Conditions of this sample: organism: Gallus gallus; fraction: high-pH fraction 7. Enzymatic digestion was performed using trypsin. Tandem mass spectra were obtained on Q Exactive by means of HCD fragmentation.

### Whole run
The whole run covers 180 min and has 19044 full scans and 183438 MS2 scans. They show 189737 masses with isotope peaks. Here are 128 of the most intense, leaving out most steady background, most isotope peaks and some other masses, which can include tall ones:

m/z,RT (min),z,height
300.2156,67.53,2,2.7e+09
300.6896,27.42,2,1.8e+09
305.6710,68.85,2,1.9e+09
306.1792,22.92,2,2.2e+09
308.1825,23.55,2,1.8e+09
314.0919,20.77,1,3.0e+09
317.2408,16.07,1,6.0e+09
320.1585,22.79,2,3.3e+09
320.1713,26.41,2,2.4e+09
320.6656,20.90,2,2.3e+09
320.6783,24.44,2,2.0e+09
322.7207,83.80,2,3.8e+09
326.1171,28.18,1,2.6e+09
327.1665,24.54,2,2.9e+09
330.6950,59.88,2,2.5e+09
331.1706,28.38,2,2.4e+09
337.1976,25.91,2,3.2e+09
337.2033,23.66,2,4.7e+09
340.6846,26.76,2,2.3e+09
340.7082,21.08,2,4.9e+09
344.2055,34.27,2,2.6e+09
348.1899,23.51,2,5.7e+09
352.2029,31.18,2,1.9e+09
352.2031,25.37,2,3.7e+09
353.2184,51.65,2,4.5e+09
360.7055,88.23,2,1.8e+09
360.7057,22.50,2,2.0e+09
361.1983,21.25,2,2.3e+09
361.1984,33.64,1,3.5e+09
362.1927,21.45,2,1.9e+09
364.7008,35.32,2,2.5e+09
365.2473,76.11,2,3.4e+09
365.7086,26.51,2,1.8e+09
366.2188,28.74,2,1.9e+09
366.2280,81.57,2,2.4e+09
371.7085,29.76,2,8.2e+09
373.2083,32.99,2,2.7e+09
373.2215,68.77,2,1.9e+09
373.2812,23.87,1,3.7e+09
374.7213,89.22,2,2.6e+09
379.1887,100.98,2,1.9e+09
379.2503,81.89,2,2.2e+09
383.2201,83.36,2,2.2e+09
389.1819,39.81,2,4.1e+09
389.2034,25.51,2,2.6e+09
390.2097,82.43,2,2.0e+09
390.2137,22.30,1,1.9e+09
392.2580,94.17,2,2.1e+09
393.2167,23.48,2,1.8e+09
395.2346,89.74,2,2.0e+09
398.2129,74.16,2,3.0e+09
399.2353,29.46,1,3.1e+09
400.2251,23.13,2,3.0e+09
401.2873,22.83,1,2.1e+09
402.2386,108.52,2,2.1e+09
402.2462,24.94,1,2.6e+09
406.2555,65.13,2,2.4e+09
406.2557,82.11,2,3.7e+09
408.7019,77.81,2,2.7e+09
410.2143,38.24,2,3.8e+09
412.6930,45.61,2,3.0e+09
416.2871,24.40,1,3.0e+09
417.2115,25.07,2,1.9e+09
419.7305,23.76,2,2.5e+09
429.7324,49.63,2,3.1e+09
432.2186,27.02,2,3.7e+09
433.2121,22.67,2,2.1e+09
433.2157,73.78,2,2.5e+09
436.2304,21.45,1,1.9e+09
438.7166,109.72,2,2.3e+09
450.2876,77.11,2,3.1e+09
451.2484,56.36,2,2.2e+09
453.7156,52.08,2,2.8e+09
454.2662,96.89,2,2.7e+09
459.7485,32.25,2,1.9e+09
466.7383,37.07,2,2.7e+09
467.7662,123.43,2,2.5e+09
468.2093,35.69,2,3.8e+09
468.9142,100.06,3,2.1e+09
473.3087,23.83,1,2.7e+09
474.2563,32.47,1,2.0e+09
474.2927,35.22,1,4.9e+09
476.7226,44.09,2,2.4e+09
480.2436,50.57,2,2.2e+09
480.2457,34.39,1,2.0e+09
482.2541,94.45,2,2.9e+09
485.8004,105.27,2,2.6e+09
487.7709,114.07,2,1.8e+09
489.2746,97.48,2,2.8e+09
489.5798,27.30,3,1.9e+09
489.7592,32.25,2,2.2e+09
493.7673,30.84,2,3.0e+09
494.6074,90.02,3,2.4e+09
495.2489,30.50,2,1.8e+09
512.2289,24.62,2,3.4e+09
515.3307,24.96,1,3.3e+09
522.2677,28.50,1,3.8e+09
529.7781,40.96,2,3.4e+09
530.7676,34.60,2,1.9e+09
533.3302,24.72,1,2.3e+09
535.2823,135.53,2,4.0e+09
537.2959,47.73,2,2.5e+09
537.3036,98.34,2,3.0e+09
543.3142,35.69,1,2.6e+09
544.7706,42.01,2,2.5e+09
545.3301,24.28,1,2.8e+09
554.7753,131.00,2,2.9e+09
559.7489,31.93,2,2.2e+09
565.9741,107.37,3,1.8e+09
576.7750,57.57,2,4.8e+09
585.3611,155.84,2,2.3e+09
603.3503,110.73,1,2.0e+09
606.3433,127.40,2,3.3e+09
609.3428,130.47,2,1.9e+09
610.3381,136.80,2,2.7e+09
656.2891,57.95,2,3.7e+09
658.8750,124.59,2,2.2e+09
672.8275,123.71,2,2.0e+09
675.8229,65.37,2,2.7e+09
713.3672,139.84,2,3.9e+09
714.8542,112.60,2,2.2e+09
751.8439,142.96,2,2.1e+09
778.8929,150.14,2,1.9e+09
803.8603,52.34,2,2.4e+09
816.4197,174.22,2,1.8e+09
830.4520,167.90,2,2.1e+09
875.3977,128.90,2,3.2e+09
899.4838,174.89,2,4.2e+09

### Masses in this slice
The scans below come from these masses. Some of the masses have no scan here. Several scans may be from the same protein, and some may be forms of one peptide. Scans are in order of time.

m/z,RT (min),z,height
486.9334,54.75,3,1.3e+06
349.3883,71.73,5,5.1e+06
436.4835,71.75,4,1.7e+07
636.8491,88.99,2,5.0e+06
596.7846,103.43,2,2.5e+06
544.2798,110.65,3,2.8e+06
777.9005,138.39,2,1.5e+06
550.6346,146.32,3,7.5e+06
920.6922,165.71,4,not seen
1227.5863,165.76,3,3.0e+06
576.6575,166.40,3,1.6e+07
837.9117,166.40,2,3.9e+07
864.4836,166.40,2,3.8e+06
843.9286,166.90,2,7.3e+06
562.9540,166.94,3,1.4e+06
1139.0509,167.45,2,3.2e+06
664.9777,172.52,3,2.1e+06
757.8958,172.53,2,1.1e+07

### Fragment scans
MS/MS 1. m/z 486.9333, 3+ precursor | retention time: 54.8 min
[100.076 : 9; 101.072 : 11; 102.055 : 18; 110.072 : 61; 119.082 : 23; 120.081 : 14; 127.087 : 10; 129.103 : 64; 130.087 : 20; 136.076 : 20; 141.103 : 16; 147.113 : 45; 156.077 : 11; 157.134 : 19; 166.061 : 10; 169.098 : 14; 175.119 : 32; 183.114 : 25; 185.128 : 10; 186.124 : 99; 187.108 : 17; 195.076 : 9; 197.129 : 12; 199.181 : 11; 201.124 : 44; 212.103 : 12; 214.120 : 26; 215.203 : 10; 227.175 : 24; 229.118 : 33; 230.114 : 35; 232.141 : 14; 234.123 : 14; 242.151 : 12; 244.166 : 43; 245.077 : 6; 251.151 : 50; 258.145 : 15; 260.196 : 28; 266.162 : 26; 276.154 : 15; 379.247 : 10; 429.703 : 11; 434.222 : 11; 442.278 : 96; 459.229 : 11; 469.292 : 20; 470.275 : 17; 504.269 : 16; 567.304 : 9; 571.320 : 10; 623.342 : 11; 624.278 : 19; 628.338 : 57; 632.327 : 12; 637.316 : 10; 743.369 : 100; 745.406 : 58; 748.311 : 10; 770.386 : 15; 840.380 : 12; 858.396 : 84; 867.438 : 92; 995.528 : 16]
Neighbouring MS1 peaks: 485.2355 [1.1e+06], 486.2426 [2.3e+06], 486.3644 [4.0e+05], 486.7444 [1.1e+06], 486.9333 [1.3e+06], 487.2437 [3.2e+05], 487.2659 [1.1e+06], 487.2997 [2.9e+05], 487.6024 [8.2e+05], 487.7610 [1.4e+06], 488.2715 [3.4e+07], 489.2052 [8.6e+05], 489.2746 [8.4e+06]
Matched peaks:
102.055,imm E
110.072,imm H
129.103,y1-H2O
130.087,y1-NH3
136.076,imm Y
147.113,y1
186.124,a2
214.120,b2
244.166,y2
379.247,internal-LHK
434.222,y7²⁺
623.342,y10²⁺
624.278,internal-PPYEH
770.386,y6
867.438,y7
995.528,y8
Suggested sequence: NVLHKPPYEHPK
Confidence in the match: 99%
Competing matches: none in contention
Protein: UDP-N-acetylglucosamine--peptide N-acetylglucosaminyltransferase 110 kDa subunit (OGT, A0A8V0YYY4)

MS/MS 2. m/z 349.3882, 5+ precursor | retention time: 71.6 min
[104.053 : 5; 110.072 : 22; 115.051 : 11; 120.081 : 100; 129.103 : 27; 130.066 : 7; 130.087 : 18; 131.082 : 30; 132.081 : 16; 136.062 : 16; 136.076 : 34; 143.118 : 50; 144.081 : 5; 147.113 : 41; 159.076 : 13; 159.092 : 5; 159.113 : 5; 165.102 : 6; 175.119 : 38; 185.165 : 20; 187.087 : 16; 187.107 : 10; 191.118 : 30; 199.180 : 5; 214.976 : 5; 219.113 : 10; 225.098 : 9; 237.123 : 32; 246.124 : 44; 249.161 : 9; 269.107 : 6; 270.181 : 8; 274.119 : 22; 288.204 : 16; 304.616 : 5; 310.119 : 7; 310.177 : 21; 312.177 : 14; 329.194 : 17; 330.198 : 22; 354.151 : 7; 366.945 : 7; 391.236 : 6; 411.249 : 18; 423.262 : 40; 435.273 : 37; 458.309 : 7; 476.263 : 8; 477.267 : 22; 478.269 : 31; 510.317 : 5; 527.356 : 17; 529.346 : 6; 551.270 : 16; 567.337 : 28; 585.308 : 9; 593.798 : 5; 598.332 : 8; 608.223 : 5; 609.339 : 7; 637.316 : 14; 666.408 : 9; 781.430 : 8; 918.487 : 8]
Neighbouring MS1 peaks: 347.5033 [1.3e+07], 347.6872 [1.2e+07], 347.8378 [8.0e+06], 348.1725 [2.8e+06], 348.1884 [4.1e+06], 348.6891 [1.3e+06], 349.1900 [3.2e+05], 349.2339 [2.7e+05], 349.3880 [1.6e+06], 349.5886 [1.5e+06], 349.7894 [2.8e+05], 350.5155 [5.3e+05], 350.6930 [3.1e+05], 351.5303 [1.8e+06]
Matched peaks:
104.053,imm M
110.072,imm H
175.119,y1
185.165,a2
312.177,y2
411.249,y3
510.317,y4
567.337,y5
593.798,y10²⁺
637.316,y11²⁺
666.408,y6
781.430,y7
918.487,y8
Suggested sequence: LVSAVSHMHDVGVVHR
Confidence in the match: 99%
Competing matches: none in contention
Protein: Ribosomal protein S6 kinase alpha-5 (RPS6KA5, Q5F3L1)

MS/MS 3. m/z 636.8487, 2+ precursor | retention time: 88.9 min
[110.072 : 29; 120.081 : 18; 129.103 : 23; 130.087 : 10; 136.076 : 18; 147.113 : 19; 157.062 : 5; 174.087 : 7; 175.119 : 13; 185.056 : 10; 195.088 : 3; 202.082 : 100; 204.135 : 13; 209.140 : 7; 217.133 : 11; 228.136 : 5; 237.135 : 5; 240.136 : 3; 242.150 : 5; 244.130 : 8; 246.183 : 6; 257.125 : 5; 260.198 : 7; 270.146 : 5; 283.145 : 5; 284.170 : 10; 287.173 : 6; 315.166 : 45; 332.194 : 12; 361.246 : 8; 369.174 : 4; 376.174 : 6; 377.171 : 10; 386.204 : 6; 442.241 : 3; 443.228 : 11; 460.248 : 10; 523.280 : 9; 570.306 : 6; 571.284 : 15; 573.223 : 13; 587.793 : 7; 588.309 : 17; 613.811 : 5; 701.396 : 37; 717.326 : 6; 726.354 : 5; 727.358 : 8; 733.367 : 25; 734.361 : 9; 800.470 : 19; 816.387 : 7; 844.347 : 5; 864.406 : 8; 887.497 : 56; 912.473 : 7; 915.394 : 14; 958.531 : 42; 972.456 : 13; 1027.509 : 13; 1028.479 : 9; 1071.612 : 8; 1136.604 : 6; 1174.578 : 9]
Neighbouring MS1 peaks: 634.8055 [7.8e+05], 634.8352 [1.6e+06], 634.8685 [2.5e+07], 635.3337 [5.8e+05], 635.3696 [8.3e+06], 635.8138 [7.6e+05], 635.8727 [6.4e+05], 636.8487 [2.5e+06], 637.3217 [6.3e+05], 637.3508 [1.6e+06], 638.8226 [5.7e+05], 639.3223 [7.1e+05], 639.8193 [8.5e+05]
Matched peaks:
129.103,y1-H2O
130.087,y1-NH3
147.113,y1
174.087,a2
185.056,b2-NH3
202.082,b2
204.135,y2
228.136,internal-NL
242.150,internal-LQ
257.125,internal-QQ
287.173,a3
315.166,b3
332.194,y3
369.174,b4-NH3
386.204,b4
442.241,y4-H2O
443.228,y4-NH3
460.248,y4
571.284,y5-NH3
588.309,y5
701.396,y6
800.470,y7
887.497,y8
958.531,y9
1071.612,y10
Suggested sequence: SNLASVLQQQGK
Confidence in the match: 99%
Competing matches: none in contention
Protein: UDP-N-acetylglucosamine--peptide N-acetylglucosaminyltransferase 110 kDa subunit (OGT, A0A8V0YYY4)

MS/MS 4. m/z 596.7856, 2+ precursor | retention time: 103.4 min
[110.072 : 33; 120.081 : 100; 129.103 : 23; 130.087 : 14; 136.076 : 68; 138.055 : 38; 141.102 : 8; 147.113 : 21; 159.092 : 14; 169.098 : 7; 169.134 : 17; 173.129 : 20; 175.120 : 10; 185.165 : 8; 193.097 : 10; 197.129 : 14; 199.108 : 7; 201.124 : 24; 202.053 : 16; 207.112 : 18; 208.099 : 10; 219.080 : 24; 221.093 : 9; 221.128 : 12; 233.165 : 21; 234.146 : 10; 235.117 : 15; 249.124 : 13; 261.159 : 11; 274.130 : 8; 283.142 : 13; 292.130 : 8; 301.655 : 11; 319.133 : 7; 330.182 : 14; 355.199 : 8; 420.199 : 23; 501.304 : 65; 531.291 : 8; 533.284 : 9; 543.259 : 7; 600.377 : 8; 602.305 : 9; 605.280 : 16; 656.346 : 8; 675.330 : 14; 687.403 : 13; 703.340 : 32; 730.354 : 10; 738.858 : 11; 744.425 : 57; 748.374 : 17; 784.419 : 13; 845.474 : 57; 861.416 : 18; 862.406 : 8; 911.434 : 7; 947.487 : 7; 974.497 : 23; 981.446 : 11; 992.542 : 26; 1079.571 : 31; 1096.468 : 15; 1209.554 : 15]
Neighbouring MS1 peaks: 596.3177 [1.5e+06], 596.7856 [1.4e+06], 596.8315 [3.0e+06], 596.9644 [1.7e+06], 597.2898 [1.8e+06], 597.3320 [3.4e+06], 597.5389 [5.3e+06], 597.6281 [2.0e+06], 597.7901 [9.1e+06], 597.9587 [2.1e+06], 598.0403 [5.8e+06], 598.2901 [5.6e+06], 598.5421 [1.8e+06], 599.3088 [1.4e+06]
Matched peaks:
129.103,y1-H2O
130.087,y1-NH3
147.113,y1
159.092,imm W
219.080,b2
675.330,y6
861.416,y7
974.497,y8
Suggested sequence: AM(+15.99)LWDLNEGK
Confidence in the match: 75%
Competing matches: none in contention
Protein: Small ribosomal subunit protein RACK1 (RACK1, P63247) (or a close relative), if the peptide is right

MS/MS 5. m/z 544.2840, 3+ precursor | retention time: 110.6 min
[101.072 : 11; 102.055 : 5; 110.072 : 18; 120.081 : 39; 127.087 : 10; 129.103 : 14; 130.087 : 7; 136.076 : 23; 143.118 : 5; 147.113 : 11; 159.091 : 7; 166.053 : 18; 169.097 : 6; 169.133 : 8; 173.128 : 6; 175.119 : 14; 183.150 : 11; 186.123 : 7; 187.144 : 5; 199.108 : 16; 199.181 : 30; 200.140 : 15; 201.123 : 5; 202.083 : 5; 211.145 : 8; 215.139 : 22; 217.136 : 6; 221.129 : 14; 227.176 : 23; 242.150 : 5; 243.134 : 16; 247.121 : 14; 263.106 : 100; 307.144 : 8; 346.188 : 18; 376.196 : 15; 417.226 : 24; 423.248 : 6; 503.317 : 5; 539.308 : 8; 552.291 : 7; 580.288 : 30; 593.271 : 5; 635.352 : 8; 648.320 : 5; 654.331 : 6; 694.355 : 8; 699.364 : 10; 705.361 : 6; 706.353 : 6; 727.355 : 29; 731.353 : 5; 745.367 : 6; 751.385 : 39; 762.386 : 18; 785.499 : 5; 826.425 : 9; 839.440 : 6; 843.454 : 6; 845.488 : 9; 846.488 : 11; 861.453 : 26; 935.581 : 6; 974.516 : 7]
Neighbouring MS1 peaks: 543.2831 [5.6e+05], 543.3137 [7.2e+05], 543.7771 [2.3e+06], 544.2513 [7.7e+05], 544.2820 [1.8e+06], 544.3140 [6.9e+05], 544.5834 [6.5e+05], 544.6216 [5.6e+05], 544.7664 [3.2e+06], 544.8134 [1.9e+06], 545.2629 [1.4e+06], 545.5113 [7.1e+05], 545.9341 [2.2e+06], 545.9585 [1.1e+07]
Matched peaks: none made
Suggested sequence: unidentified

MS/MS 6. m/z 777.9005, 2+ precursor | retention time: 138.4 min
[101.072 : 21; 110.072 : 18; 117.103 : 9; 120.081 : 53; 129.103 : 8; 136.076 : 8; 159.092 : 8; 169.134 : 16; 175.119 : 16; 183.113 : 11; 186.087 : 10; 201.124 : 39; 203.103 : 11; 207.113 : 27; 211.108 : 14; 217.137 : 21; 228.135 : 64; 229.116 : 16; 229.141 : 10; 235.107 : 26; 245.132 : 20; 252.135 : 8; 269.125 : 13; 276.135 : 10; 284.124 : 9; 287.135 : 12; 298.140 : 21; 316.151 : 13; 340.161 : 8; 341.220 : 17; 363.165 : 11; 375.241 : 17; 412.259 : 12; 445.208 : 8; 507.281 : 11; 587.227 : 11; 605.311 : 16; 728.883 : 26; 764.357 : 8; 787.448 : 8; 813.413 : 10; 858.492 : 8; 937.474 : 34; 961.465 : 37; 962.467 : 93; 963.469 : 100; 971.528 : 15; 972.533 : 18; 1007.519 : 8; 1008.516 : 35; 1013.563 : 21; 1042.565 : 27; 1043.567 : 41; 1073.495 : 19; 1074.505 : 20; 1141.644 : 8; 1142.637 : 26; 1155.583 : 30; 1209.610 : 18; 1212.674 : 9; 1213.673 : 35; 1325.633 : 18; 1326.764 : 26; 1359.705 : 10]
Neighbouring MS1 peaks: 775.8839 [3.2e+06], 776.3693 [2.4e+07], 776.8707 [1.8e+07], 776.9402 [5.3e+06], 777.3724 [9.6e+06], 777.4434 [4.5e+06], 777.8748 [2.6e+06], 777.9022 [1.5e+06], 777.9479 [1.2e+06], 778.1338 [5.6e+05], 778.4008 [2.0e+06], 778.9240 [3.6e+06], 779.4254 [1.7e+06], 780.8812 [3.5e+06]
Matched peaks:
101.072,imm Q
120.081,imm F
136.076,imm Y
175.119,y1
186.087,b2
269.125,b3-H2O
287.135,b3
937.474,y8
1008.516,y9
1155.583,y10
Suggested sequence: GQTLFAGYTDNLVR
Confidence in the match: 85%
Competing matches: none in contention
Protein: Small ribosomal subunit protein RACK1 (RACK1, P63247)

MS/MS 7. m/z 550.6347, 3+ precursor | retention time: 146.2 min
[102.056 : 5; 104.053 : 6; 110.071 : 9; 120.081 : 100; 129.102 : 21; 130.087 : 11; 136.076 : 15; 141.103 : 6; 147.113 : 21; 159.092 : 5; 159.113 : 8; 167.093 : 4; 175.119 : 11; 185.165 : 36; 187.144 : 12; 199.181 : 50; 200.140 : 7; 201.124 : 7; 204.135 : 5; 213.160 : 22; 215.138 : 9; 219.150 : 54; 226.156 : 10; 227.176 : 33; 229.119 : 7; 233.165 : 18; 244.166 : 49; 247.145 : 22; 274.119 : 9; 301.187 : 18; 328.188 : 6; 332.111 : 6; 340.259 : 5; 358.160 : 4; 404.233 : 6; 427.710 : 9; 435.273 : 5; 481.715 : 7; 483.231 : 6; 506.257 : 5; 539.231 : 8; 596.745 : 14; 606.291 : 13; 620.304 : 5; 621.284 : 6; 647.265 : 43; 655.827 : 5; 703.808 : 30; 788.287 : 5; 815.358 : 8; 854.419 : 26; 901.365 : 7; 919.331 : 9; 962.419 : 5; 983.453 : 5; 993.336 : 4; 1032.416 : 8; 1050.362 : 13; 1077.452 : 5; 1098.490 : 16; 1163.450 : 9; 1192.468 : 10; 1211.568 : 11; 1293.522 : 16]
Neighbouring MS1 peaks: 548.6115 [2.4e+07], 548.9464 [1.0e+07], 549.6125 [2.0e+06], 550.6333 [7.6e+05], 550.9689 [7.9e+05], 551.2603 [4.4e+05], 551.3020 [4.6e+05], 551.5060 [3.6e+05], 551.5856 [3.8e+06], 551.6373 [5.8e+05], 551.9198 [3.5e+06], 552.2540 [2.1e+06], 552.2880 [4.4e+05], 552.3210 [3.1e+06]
Matched peaks:
102.056,imm E
110.071,imm H
129.102,y1-H2O
130.087,y1-NH3
147.113,y1
159.092,imm W
199.181,a2
200.140,y2-H2O
201.124,y2-NH3
227.176,b2
328.188,internal-VID
340.259,b3
358.160,internal-IDE
404.233,y3
427.710,y7²⁺
483.231,y8-H2O²⁺
606.291,y10²⁺
620.304,y5
655.827,y11²⁺
854.419,y7
983.453,y8
1098.490,y9
1211.568,y10
Suggested sequence: LLLVIDEPHTDWAK
Confidence in the match: 99%
Competing matches: none in contention
Protein: Synapsin-2 (SYN2, A0A8V1AI71)

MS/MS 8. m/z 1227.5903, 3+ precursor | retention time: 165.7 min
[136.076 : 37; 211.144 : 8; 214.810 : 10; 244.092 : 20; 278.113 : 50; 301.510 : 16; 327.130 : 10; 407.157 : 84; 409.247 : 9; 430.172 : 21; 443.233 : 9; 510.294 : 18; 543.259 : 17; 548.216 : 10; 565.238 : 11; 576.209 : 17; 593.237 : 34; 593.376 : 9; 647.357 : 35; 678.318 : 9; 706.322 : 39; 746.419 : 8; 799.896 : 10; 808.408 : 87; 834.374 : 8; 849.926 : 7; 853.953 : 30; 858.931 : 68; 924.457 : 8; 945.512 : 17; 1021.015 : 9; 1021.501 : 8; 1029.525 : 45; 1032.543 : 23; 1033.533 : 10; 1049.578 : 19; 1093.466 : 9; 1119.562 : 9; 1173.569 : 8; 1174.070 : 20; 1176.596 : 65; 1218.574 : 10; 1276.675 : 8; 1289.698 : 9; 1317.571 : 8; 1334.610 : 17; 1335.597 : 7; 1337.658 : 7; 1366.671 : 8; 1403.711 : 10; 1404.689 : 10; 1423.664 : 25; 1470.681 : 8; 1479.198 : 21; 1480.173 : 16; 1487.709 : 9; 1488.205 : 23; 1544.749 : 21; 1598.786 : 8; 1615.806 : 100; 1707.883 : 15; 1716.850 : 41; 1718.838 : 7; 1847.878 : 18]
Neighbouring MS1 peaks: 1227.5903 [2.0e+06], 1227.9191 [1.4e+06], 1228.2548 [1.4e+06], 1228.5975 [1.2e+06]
Matched peaks:
136.076,imm Y
211.144,internal-PL
244.092,internal-NE
278.113,b2
327.130,internal-PDN
407.157,b3
409.247,y3
430.172,internal-NEW
443.233,internal-PLMT
510.294,y4
543.259,internal-NEWL
565.238,a4
576.209,b4-NH3
593.237,b4
647.357,y5
706.322,b5
746.419,y6
799.896,y16-NH3²⁺
808.408,y16²⁺
834.374,b6
849.926,y17-H2O²⁺
858.931,y17²⁺
924.457,y18²⁺
945.512,y9
1021.015,y20-NH3²⁺
1029.525,y20²⁺
1032.543,y10
1093.466,b9
1119.562,y11
1173.569,y23²⁺
1174.070,y23²⁺ M+1
1176.596,y12
1289.698,y13
1317.571,b11-NH3
1334.610,b11
1337.658,y26²⁺
1403.711,y14
1423.664,y28²⁺
1479.198,y29-NH3²⁺
1487.709,y29²⁺
1488.205,y29²⁺ M+1
1598.786,y16-NH3
1615.806,y16
1716.850,y17
1847.878,y18
Suggested sequence: YNEWLQDGSQLSSNPLMTPDNLGSSGAAVHTYVK via the M+1 peak
Confidence in the match: 55%
Competing matches: YNEWLQDGSQLSSN(+0.98)PLMTPDNLGSSGAAVHTYVK, probability 30%
A deamidated peptide is hard to tell from a heavier isotope of the unmodified one.
Protein: Ribosomal protein S6 kinase alpha-5 (RPS6KA5, Q5F3L1)

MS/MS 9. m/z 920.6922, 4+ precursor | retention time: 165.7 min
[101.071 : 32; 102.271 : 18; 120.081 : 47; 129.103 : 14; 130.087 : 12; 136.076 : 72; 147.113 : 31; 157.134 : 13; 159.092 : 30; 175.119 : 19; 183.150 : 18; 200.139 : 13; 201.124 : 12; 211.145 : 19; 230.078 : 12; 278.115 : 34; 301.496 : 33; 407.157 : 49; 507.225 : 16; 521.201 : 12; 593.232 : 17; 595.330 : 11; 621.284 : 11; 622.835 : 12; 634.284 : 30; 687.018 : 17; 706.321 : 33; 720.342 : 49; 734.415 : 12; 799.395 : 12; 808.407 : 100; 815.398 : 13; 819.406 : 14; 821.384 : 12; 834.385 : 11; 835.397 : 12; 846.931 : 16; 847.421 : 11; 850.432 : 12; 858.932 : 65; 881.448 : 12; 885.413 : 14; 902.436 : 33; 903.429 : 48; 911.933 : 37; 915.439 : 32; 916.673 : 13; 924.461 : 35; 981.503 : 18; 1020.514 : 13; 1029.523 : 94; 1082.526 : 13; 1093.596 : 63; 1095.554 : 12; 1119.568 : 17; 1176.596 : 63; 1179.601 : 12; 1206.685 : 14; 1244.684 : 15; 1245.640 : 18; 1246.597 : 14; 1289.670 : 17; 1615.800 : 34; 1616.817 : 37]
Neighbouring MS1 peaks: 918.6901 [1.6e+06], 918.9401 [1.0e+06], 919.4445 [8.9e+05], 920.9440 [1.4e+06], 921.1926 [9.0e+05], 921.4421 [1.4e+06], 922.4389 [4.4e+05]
Matched peaks:
101.071,imm Q
129.103,y1-H2O
130.087,y1-NH3
136.076,imm Y
147.113,y1
159.092,imm W
183.150,internal-PL-CO
201.124,internal-LS
211.145,internal-PL
230.078,internal-DN
278.115,b2
407.157,b3
593.232,b4
706.321,b5
799.395,y16-H2O²⁺
808.407,y16²⁺
834.385,b6
850.432,y17-NH3²⁺
858.932,y17²⁺
915.439,y18-H2O²⁺
924.461,y18²⁺
1020.514,y20-H2O²⁺
1029.523,y20²⁺
1119.568,y11
1176.596,y12
1289.670,y13
1615.800,y16
1616.817,y16 M+1
Suggested sequence: YNEWLQDGSQLSSNPLMTPDNLGSSGAAVHTYVK
Confidence in the match: 90%
Competing matches: none in contention
Protein: Ribosomal protein S6 kinase alpha-5 (RPS6KA5, Q5F3L1)

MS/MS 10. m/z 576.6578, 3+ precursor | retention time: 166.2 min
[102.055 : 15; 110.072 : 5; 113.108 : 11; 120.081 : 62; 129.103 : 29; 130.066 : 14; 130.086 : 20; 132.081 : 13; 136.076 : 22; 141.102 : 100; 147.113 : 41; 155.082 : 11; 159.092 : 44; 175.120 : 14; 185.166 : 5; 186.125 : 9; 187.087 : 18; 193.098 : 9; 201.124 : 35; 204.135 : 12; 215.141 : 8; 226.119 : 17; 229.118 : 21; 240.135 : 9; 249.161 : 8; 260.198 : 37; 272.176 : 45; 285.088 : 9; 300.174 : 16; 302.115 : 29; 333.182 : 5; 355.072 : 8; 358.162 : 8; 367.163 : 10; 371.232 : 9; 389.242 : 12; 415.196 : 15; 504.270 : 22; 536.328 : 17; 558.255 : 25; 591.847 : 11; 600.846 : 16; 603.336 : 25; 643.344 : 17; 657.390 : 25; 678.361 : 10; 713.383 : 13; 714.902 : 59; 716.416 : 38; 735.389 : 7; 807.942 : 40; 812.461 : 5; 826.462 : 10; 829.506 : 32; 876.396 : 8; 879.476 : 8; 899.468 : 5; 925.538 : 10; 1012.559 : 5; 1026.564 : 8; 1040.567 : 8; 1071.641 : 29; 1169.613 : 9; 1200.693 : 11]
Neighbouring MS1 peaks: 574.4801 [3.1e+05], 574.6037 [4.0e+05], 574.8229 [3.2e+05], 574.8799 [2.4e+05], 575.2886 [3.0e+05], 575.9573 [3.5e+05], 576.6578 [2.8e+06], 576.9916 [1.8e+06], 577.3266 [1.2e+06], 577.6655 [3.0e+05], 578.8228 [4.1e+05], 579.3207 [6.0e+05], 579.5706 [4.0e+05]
Matched peaks:
102.055,imm E
129.103,y1-H2O
130.086,y1-NH3
147.113,y1
159.092,imm W
201.124,internal-DL-CO
229.118,internal-DL
260.198,y2
272.176,a2
300.174,b2
302.115,internal-WD
358.162,internal-DLE
371.232,y3-H2O
389.242,y3
415.196,b3
504.270,y4
536.328,y9²⁺
591.847,y10-H2O²⁺
600.846,y10²⁺
603.336,y5
657.390,y11²⁺
714.902,y12²⁺
716.416,y6
807.942,y13²⁺
829.506,y7
899.468,b7
1012.559,b8
1071.641,y9
1200.693,y10
Suggested sequence: IWDLEGK(+57.02)IIVDELK
Confidence in the match: 75%
Competing matches: none in contention
Protein: Small ribosomal subunit protein RACK1 (RACK1, P63247), if the peptide is right

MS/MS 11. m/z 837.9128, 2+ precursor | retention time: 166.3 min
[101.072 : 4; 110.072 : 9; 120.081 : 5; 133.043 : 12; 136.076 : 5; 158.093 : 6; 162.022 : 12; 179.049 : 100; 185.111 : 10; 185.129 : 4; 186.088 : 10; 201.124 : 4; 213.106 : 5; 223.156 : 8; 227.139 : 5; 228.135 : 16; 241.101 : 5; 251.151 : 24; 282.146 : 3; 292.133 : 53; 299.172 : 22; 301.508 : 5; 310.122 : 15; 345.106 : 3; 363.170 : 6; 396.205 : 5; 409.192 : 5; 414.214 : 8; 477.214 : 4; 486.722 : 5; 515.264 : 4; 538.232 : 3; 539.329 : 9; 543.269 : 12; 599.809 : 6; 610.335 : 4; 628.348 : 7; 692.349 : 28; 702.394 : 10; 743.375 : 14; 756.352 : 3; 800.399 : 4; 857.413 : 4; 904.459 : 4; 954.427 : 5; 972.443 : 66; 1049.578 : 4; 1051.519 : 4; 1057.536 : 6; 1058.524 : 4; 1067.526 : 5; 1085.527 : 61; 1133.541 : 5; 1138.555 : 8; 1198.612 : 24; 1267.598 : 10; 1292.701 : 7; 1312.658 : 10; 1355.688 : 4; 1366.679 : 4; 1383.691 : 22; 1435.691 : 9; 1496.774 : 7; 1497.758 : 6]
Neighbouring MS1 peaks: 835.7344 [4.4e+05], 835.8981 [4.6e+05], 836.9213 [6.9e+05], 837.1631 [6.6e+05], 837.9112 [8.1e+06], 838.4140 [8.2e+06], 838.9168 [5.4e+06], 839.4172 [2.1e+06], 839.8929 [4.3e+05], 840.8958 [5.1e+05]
Matched peaks:
110.072,imm H
133.043,imm C(cam)
136.076,imm Y
158.093,internal-NA-CO
179.049,y1
185.129,internal-AL
186.088,internal-NA
223.156,a2
228.135,internal-IN
251.151,b2
292.133,y2
299.172,internal-INA
345.106,internal-DGGD
363.170,y3
396.205,b3-H2O
414.214,b3
477.214,y4
486.722,b9²⁺
515.264,b4
543.269,b10²⁺
599.809,b11²⁺
610.335,b5-H2O
628.348,b5
692.349,b13²⁺
743.375,b6
800.399,b7
857.413,b8
954.427,b9-H2O
972.443,b9
1057.536,a10
1067.526,b10-H2O
1085.527,b10
1198.612,b11
1312.658,b12
1366.679,b13-NH3
1383.691,b13
1496.774,b14
Suggested sequence: HLYTLDGGDIINALC(+57.02)
Confidence in the match: 99%
Competing matches: none in contention
Protein: Small ribosomal subunit protein RACK1 (RACK1, P63247)

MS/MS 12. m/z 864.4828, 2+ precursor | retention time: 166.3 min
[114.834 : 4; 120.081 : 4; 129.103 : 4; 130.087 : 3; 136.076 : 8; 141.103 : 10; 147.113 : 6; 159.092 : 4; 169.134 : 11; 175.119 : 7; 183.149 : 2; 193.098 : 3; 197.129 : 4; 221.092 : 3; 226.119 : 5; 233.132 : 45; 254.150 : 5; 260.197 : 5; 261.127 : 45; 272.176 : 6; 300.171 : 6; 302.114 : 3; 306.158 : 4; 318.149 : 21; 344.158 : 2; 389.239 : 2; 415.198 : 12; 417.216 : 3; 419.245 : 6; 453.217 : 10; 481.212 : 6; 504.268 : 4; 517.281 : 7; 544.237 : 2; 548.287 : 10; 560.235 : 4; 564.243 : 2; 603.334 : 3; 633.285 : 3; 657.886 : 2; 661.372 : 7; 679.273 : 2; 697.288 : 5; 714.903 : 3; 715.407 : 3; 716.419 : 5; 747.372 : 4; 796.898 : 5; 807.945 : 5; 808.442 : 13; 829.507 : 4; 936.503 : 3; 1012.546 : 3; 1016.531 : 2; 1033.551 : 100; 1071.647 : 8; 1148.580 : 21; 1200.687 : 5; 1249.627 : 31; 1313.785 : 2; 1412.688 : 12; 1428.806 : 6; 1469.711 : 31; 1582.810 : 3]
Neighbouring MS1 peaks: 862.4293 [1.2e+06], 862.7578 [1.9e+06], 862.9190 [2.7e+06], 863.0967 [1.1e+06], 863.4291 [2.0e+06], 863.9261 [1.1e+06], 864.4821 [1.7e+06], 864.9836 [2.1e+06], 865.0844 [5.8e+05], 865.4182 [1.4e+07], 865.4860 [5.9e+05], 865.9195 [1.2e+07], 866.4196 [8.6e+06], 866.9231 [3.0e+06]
Matched peaks:
129.103,y1-H2O
130.087,y1-NH3
147.113,y1
159.092,imm W
260.197,y2
272.176,a2
300.171,b2
389.239,y3
415.198,b3
504.268,y4
603.334,y5
661.372,b11-H2O²⁺
714.903,y12²⁺
715.407,y12²⁺ M+1
716.419,y6
807.945,y13²⁺
829.507,y7
1012.546,b8
1071.647,y9
1200.687,y10
1313.785,y11
1428.806,y12
Suggested sequence: IWDLEGK(+57.02)IIVDELK
Confidence in the match: 70%
Competing matches: none in contention
Protein: Small ribosomal subunit protein RACK1 (RACK1, P63247), if the peptide is right

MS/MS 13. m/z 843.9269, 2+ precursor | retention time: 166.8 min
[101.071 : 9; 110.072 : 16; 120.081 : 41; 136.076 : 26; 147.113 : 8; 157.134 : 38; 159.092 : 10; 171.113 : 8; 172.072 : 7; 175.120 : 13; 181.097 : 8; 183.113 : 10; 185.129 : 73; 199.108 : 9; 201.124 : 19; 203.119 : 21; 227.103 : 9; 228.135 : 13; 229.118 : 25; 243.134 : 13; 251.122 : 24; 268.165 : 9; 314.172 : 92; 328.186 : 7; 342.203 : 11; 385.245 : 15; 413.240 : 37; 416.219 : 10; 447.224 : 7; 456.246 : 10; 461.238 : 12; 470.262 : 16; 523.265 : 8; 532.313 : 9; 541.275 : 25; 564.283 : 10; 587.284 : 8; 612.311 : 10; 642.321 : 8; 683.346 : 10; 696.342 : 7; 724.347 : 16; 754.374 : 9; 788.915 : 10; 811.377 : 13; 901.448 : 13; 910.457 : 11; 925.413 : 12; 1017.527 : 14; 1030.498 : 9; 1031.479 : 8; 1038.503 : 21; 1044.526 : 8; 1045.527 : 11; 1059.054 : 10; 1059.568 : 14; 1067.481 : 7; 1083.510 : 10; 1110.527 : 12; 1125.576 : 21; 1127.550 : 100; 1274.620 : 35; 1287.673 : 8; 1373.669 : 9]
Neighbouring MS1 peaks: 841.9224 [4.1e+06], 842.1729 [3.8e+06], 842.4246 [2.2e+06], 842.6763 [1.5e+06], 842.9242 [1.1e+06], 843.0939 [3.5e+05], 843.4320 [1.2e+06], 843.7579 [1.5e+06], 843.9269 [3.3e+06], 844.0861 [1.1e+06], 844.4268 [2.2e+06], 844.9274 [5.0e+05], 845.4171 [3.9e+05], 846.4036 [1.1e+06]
Matched peaks:
110.072,imm H
120.081,imm F
157.134,a2
185.129,b2
199.108,internal-PE-CO
201.124,internal-EV-CO
227.103,internal-PE
228.135,internal-NL
229.118,internal-EV
243.134,internal-LE
314.172,b3
342.203,internal-LEV
385.245,a4
413.240,b4
523.265,y5-H2O
541.275,y5
564.283,y11²⁺
587.284,internal-PEFAAA
612.311,y6
642.321,b12²⁺
683.346,y7
901.448,y9
1030.498,y10
1110.527,y11-NH3
1127.550,y11
1274.620,y12
Suggested sequence: ALEVFPEFAAAHSNLA
Confidence in the match: 99%
Competing matches: none in contention
Protein: UDP-N-acetylglucosamine--peptide N-acetylglucosaminyltransferase 110 kDa subunit (OGT, A0A8V0YYY4)

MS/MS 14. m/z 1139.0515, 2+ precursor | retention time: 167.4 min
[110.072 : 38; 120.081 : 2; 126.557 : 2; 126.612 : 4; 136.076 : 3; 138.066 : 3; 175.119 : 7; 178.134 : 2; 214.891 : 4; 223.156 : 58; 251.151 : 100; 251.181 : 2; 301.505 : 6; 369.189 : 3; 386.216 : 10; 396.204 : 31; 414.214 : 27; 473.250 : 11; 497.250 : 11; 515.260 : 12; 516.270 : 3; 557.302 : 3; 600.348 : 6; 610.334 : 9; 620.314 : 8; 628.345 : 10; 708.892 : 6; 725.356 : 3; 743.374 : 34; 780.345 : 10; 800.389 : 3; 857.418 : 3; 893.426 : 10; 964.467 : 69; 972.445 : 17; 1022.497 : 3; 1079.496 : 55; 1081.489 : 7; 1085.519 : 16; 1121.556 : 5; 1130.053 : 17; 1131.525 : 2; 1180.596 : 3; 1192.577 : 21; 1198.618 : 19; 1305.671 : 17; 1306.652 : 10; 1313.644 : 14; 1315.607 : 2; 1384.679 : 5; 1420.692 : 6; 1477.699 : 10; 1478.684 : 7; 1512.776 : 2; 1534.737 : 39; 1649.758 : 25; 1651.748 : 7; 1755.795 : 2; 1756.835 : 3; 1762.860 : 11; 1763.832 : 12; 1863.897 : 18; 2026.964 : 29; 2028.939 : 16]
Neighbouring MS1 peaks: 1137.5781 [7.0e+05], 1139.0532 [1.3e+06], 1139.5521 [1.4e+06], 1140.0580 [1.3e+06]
Relative to scan 11, the neutral mass is about 602.28 Da heavier. Shared peaks include that scan's b4, b5, b6, b7, b8, b9, b10 and b11. Shifted by that mass: that scan's y4 to 1079.496 (y9 here).
Matched peaks:
110.072,imm H
120.081,imm F
136.076,imm Y
175.119,y1
223.156,a2
251.151,b2
369.189,y3-NH3
386.216,y3
396.204,b3-H2O
414.214,b3
473.250,y4
497.250,b4-H2O
515.260,b4
600.348,a5
610.334,b5-H2O
620.314,y5
628.345,b5
725.356,b6-H2O
743.374,b6
780.345,y6
800.389,b7
857.418,b8
893.426,y7
964.467,y8
972.445,b9
1079.496,y9
1085.519,b10
1130.053,p-H2O²⁺
1180.596,b11-H2O
1192.577,y10
1198.618,b11
1305.671,y11
1313.644,b12
1384.679,b13
1420.692,y12
1477.699,y13
1534.737,y14
1649.758,y15
1762.860,y16
1863.897,y17
2026.964,y18
Suggested sequence: HLYTLDGGDIIN(+0.98)ALC(+57.02)FSPNR
Confidence in the match: 99%
Competing matches: none in contention
Protein: Small ribosomal subunit protein RACK1 (RACK1, P63247)

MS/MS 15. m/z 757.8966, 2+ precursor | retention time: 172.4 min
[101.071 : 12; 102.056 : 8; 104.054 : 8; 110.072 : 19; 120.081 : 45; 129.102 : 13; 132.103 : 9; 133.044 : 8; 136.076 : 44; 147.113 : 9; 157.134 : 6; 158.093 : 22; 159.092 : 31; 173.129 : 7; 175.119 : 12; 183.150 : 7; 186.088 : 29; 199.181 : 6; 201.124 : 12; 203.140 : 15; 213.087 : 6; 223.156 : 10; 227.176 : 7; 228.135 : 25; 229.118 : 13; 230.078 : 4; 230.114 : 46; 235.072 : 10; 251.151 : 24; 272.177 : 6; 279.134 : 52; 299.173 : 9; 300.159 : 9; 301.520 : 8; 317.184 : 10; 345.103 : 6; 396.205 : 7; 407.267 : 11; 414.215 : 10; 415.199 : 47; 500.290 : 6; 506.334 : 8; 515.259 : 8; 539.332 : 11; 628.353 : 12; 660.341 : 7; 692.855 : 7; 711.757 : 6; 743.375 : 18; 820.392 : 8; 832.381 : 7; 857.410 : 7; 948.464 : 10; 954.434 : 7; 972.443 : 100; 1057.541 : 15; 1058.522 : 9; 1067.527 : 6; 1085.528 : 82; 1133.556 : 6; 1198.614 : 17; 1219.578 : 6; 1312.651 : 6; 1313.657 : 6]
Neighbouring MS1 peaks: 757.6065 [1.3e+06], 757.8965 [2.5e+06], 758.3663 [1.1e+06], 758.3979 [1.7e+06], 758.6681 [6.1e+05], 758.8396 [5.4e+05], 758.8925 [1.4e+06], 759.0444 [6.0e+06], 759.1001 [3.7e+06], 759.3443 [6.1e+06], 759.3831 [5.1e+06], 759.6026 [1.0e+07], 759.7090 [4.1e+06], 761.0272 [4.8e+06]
Compared with scan 11, this peptide measures about 160.03 Da lighter. Recurring here: scan 11's b4, b5, b6, b8, b9, b10, b11 and b12. Shifted by that mass: scan 11's y2 to 132.103 (y1 here), y3 to 203.140 (y2 here), y4 to 317.184 (y3 here).
Matched peaks:
110.072,imm H
132.103,y1
136.076,imm Y
158.093,internal-NA-CO
186.088,internal-NA
199.181,internal-II-CO
201.124,internal-LD-CO
203.140,y2
223.156,a2
227.176,internal-II
228.135,internal-IN
229.118,internal-LD
230.078,internal-DGG
251.151,b2
299.173,y3-H2O
300.159,y3-NH3
317.184,y3
345.103,internal-DGGD
396.205,b3-H2O
414.215,b3
515.259,b4
628.353,b5
743.375,b6
857.410,b8
954.434,b9-H2O
972.443,b9
1057.541,a10
1067.527,b10-H2O
1085.528,b10
1198.614,b11
1312.651,b12
1313.657,b12 M+1
Suggested sequence: HLYTLDGGDIINAL
Confidence in the match: 99%
Competing matches: none in contention
Protein: Small ribosomal subunit protein RACK1 (RACK1, P63247)

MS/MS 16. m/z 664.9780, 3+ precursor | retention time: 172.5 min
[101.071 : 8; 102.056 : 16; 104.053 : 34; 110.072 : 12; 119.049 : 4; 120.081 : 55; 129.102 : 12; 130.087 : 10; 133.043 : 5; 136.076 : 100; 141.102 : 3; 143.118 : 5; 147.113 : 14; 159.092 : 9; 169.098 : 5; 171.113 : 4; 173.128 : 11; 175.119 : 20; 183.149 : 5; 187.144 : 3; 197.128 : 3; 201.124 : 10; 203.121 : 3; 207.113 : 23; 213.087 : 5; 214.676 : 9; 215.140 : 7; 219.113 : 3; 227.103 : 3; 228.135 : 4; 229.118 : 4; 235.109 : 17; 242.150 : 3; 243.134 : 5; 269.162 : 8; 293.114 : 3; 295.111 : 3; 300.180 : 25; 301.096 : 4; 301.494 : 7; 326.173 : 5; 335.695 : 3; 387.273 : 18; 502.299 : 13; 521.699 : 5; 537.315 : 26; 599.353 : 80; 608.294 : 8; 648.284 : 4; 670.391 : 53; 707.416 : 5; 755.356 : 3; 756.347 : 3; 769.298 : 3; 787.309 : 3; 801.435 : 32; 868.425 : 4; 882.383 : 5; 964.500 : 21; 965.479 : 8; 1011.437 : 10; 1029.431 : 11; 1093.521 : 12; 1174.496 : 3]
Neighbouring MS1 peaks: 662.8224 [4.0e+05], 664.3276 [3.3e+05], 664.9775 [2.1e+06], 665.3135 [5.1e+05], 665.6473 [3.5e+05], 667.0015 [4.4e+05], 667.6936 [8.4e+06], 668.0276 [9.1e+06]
Matched peaks:
102.056,imm E
104.053,imm M
120.081,imm F
133.043,imm C(cam)
136.076,imm Y
141.102,internal-AP-CO
169.098,internal-AP
175.119,y1
187.144,internal-TI-CO
197.128,internal-TI-H2O
201.124,internal-DI-CO
207.113,a2
213.087,internal-PD
215.140,internal-TI
229.118,internal-DI
235.109,b2
243.134,internal-IE
293.114,internal-EY
295.111,internal-YM
300.180,y5²⁺
326.173,internal-PDI
335.695,y6²⁺
387.273,y3
502.299,y4
599.353,y5
670.391,y6
769.298,b7-H2O
787.309,b7
801.435,y7
882.383,b8-H2O
964.500,y8
1011.437,b9-H2O
1029.431,b9
1174.496,b10-H2O
Suggested sequence: AYSFC(+57.02)GTIEYMAPDIVR
Confidence in the match: 99%
Competing matches: none in contention
Protein: Ribosomal protein S6 kinase alpha-5 (RPS6KA5, Q5F3L1)

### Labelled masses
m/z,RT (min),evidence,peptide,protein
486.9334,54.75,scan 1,NVLHKPPYEHPK,OGT
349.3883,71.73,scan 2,LVSAVSHMHDVGVVHR,RPS6KA5
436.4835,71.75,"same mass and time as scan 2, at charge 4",LVSAVSHMHDVGVVHR,RPS6KA5
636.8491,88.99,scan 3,SNLASVLQQQGK,OGT
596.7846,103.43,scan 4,AM(+15.99)LWDLNEGK (uncertain),"RACK1 (or a close relative), if the peptide is right"
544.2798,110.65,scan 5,no label,-
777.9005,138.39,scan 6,GQTLFAGYTDNLVR,RACK1
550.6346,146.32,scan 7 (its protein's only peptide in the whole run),LLLVIDEPHTDWAK,SYN2 (rests on one peptide)
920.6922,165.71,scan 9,YNEWLQDGSQLSSNPLMTPDNLGSSGAAVHTYVK,RPS6KA5
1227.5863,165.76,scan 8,YNEWLQDGSQLSSNPLMTPDNLGSSGAAVHTYVK via the M+1 peak (uncertain),RPS6KA5
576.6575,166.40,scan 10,IWDLEGK(+57.02)IIVDELK (uncertain),"RACK1, if the peptide is right"
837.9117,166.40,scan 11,HLYTLDGGDIINALC(+57.02),RACK1
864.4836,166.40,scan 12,IWDLEGK(+57.02)IIVDELK (uncertain),"RACK1, if the peptide is right"
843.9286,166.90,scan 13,ALEVFPEFAAAHSNLA,OGT
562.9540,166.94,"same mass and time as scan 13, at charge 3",ALEVFPEFAAAHSNLA,OGT
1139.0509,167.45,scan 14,HLYTLDGGDIIN(+0.98)ALC(+57.02)FSPNR,RACK1
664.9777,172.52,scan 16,AYSFC(+57.02)GTIEYMAPDIVR,RPS6KA5
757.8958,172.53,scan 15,HLYTLDGGDIINAL,RACK1

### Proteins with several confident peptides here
- Scans 1, 3 and 13: 3 peptides of UDP-N-acetylglucosamine--peptide N-acetylglucosaminyltransferase 110 kDa subunit (OGT, A0A8V0YYY4). These scans cover residues 353-376 and 536-547 of its 1045 residues.
- Scans 2, 8, 9 and 16: 3 peptides of Ribosomal protein S6 kinase alpha-5 (RPS6KA5, Q5F3L1). These scans cover residues 200-216, 518-533 and 673-706 of its 789 residues.
- Scans 6, 11, 14 and 15: 4 peptides of Small ribosomal subunit protein RACK1 (RACK1, P63247). These scans cover residues 226-245 and 295-308 of its 317 residues. Scans 4, 10 and 12 may belong here too.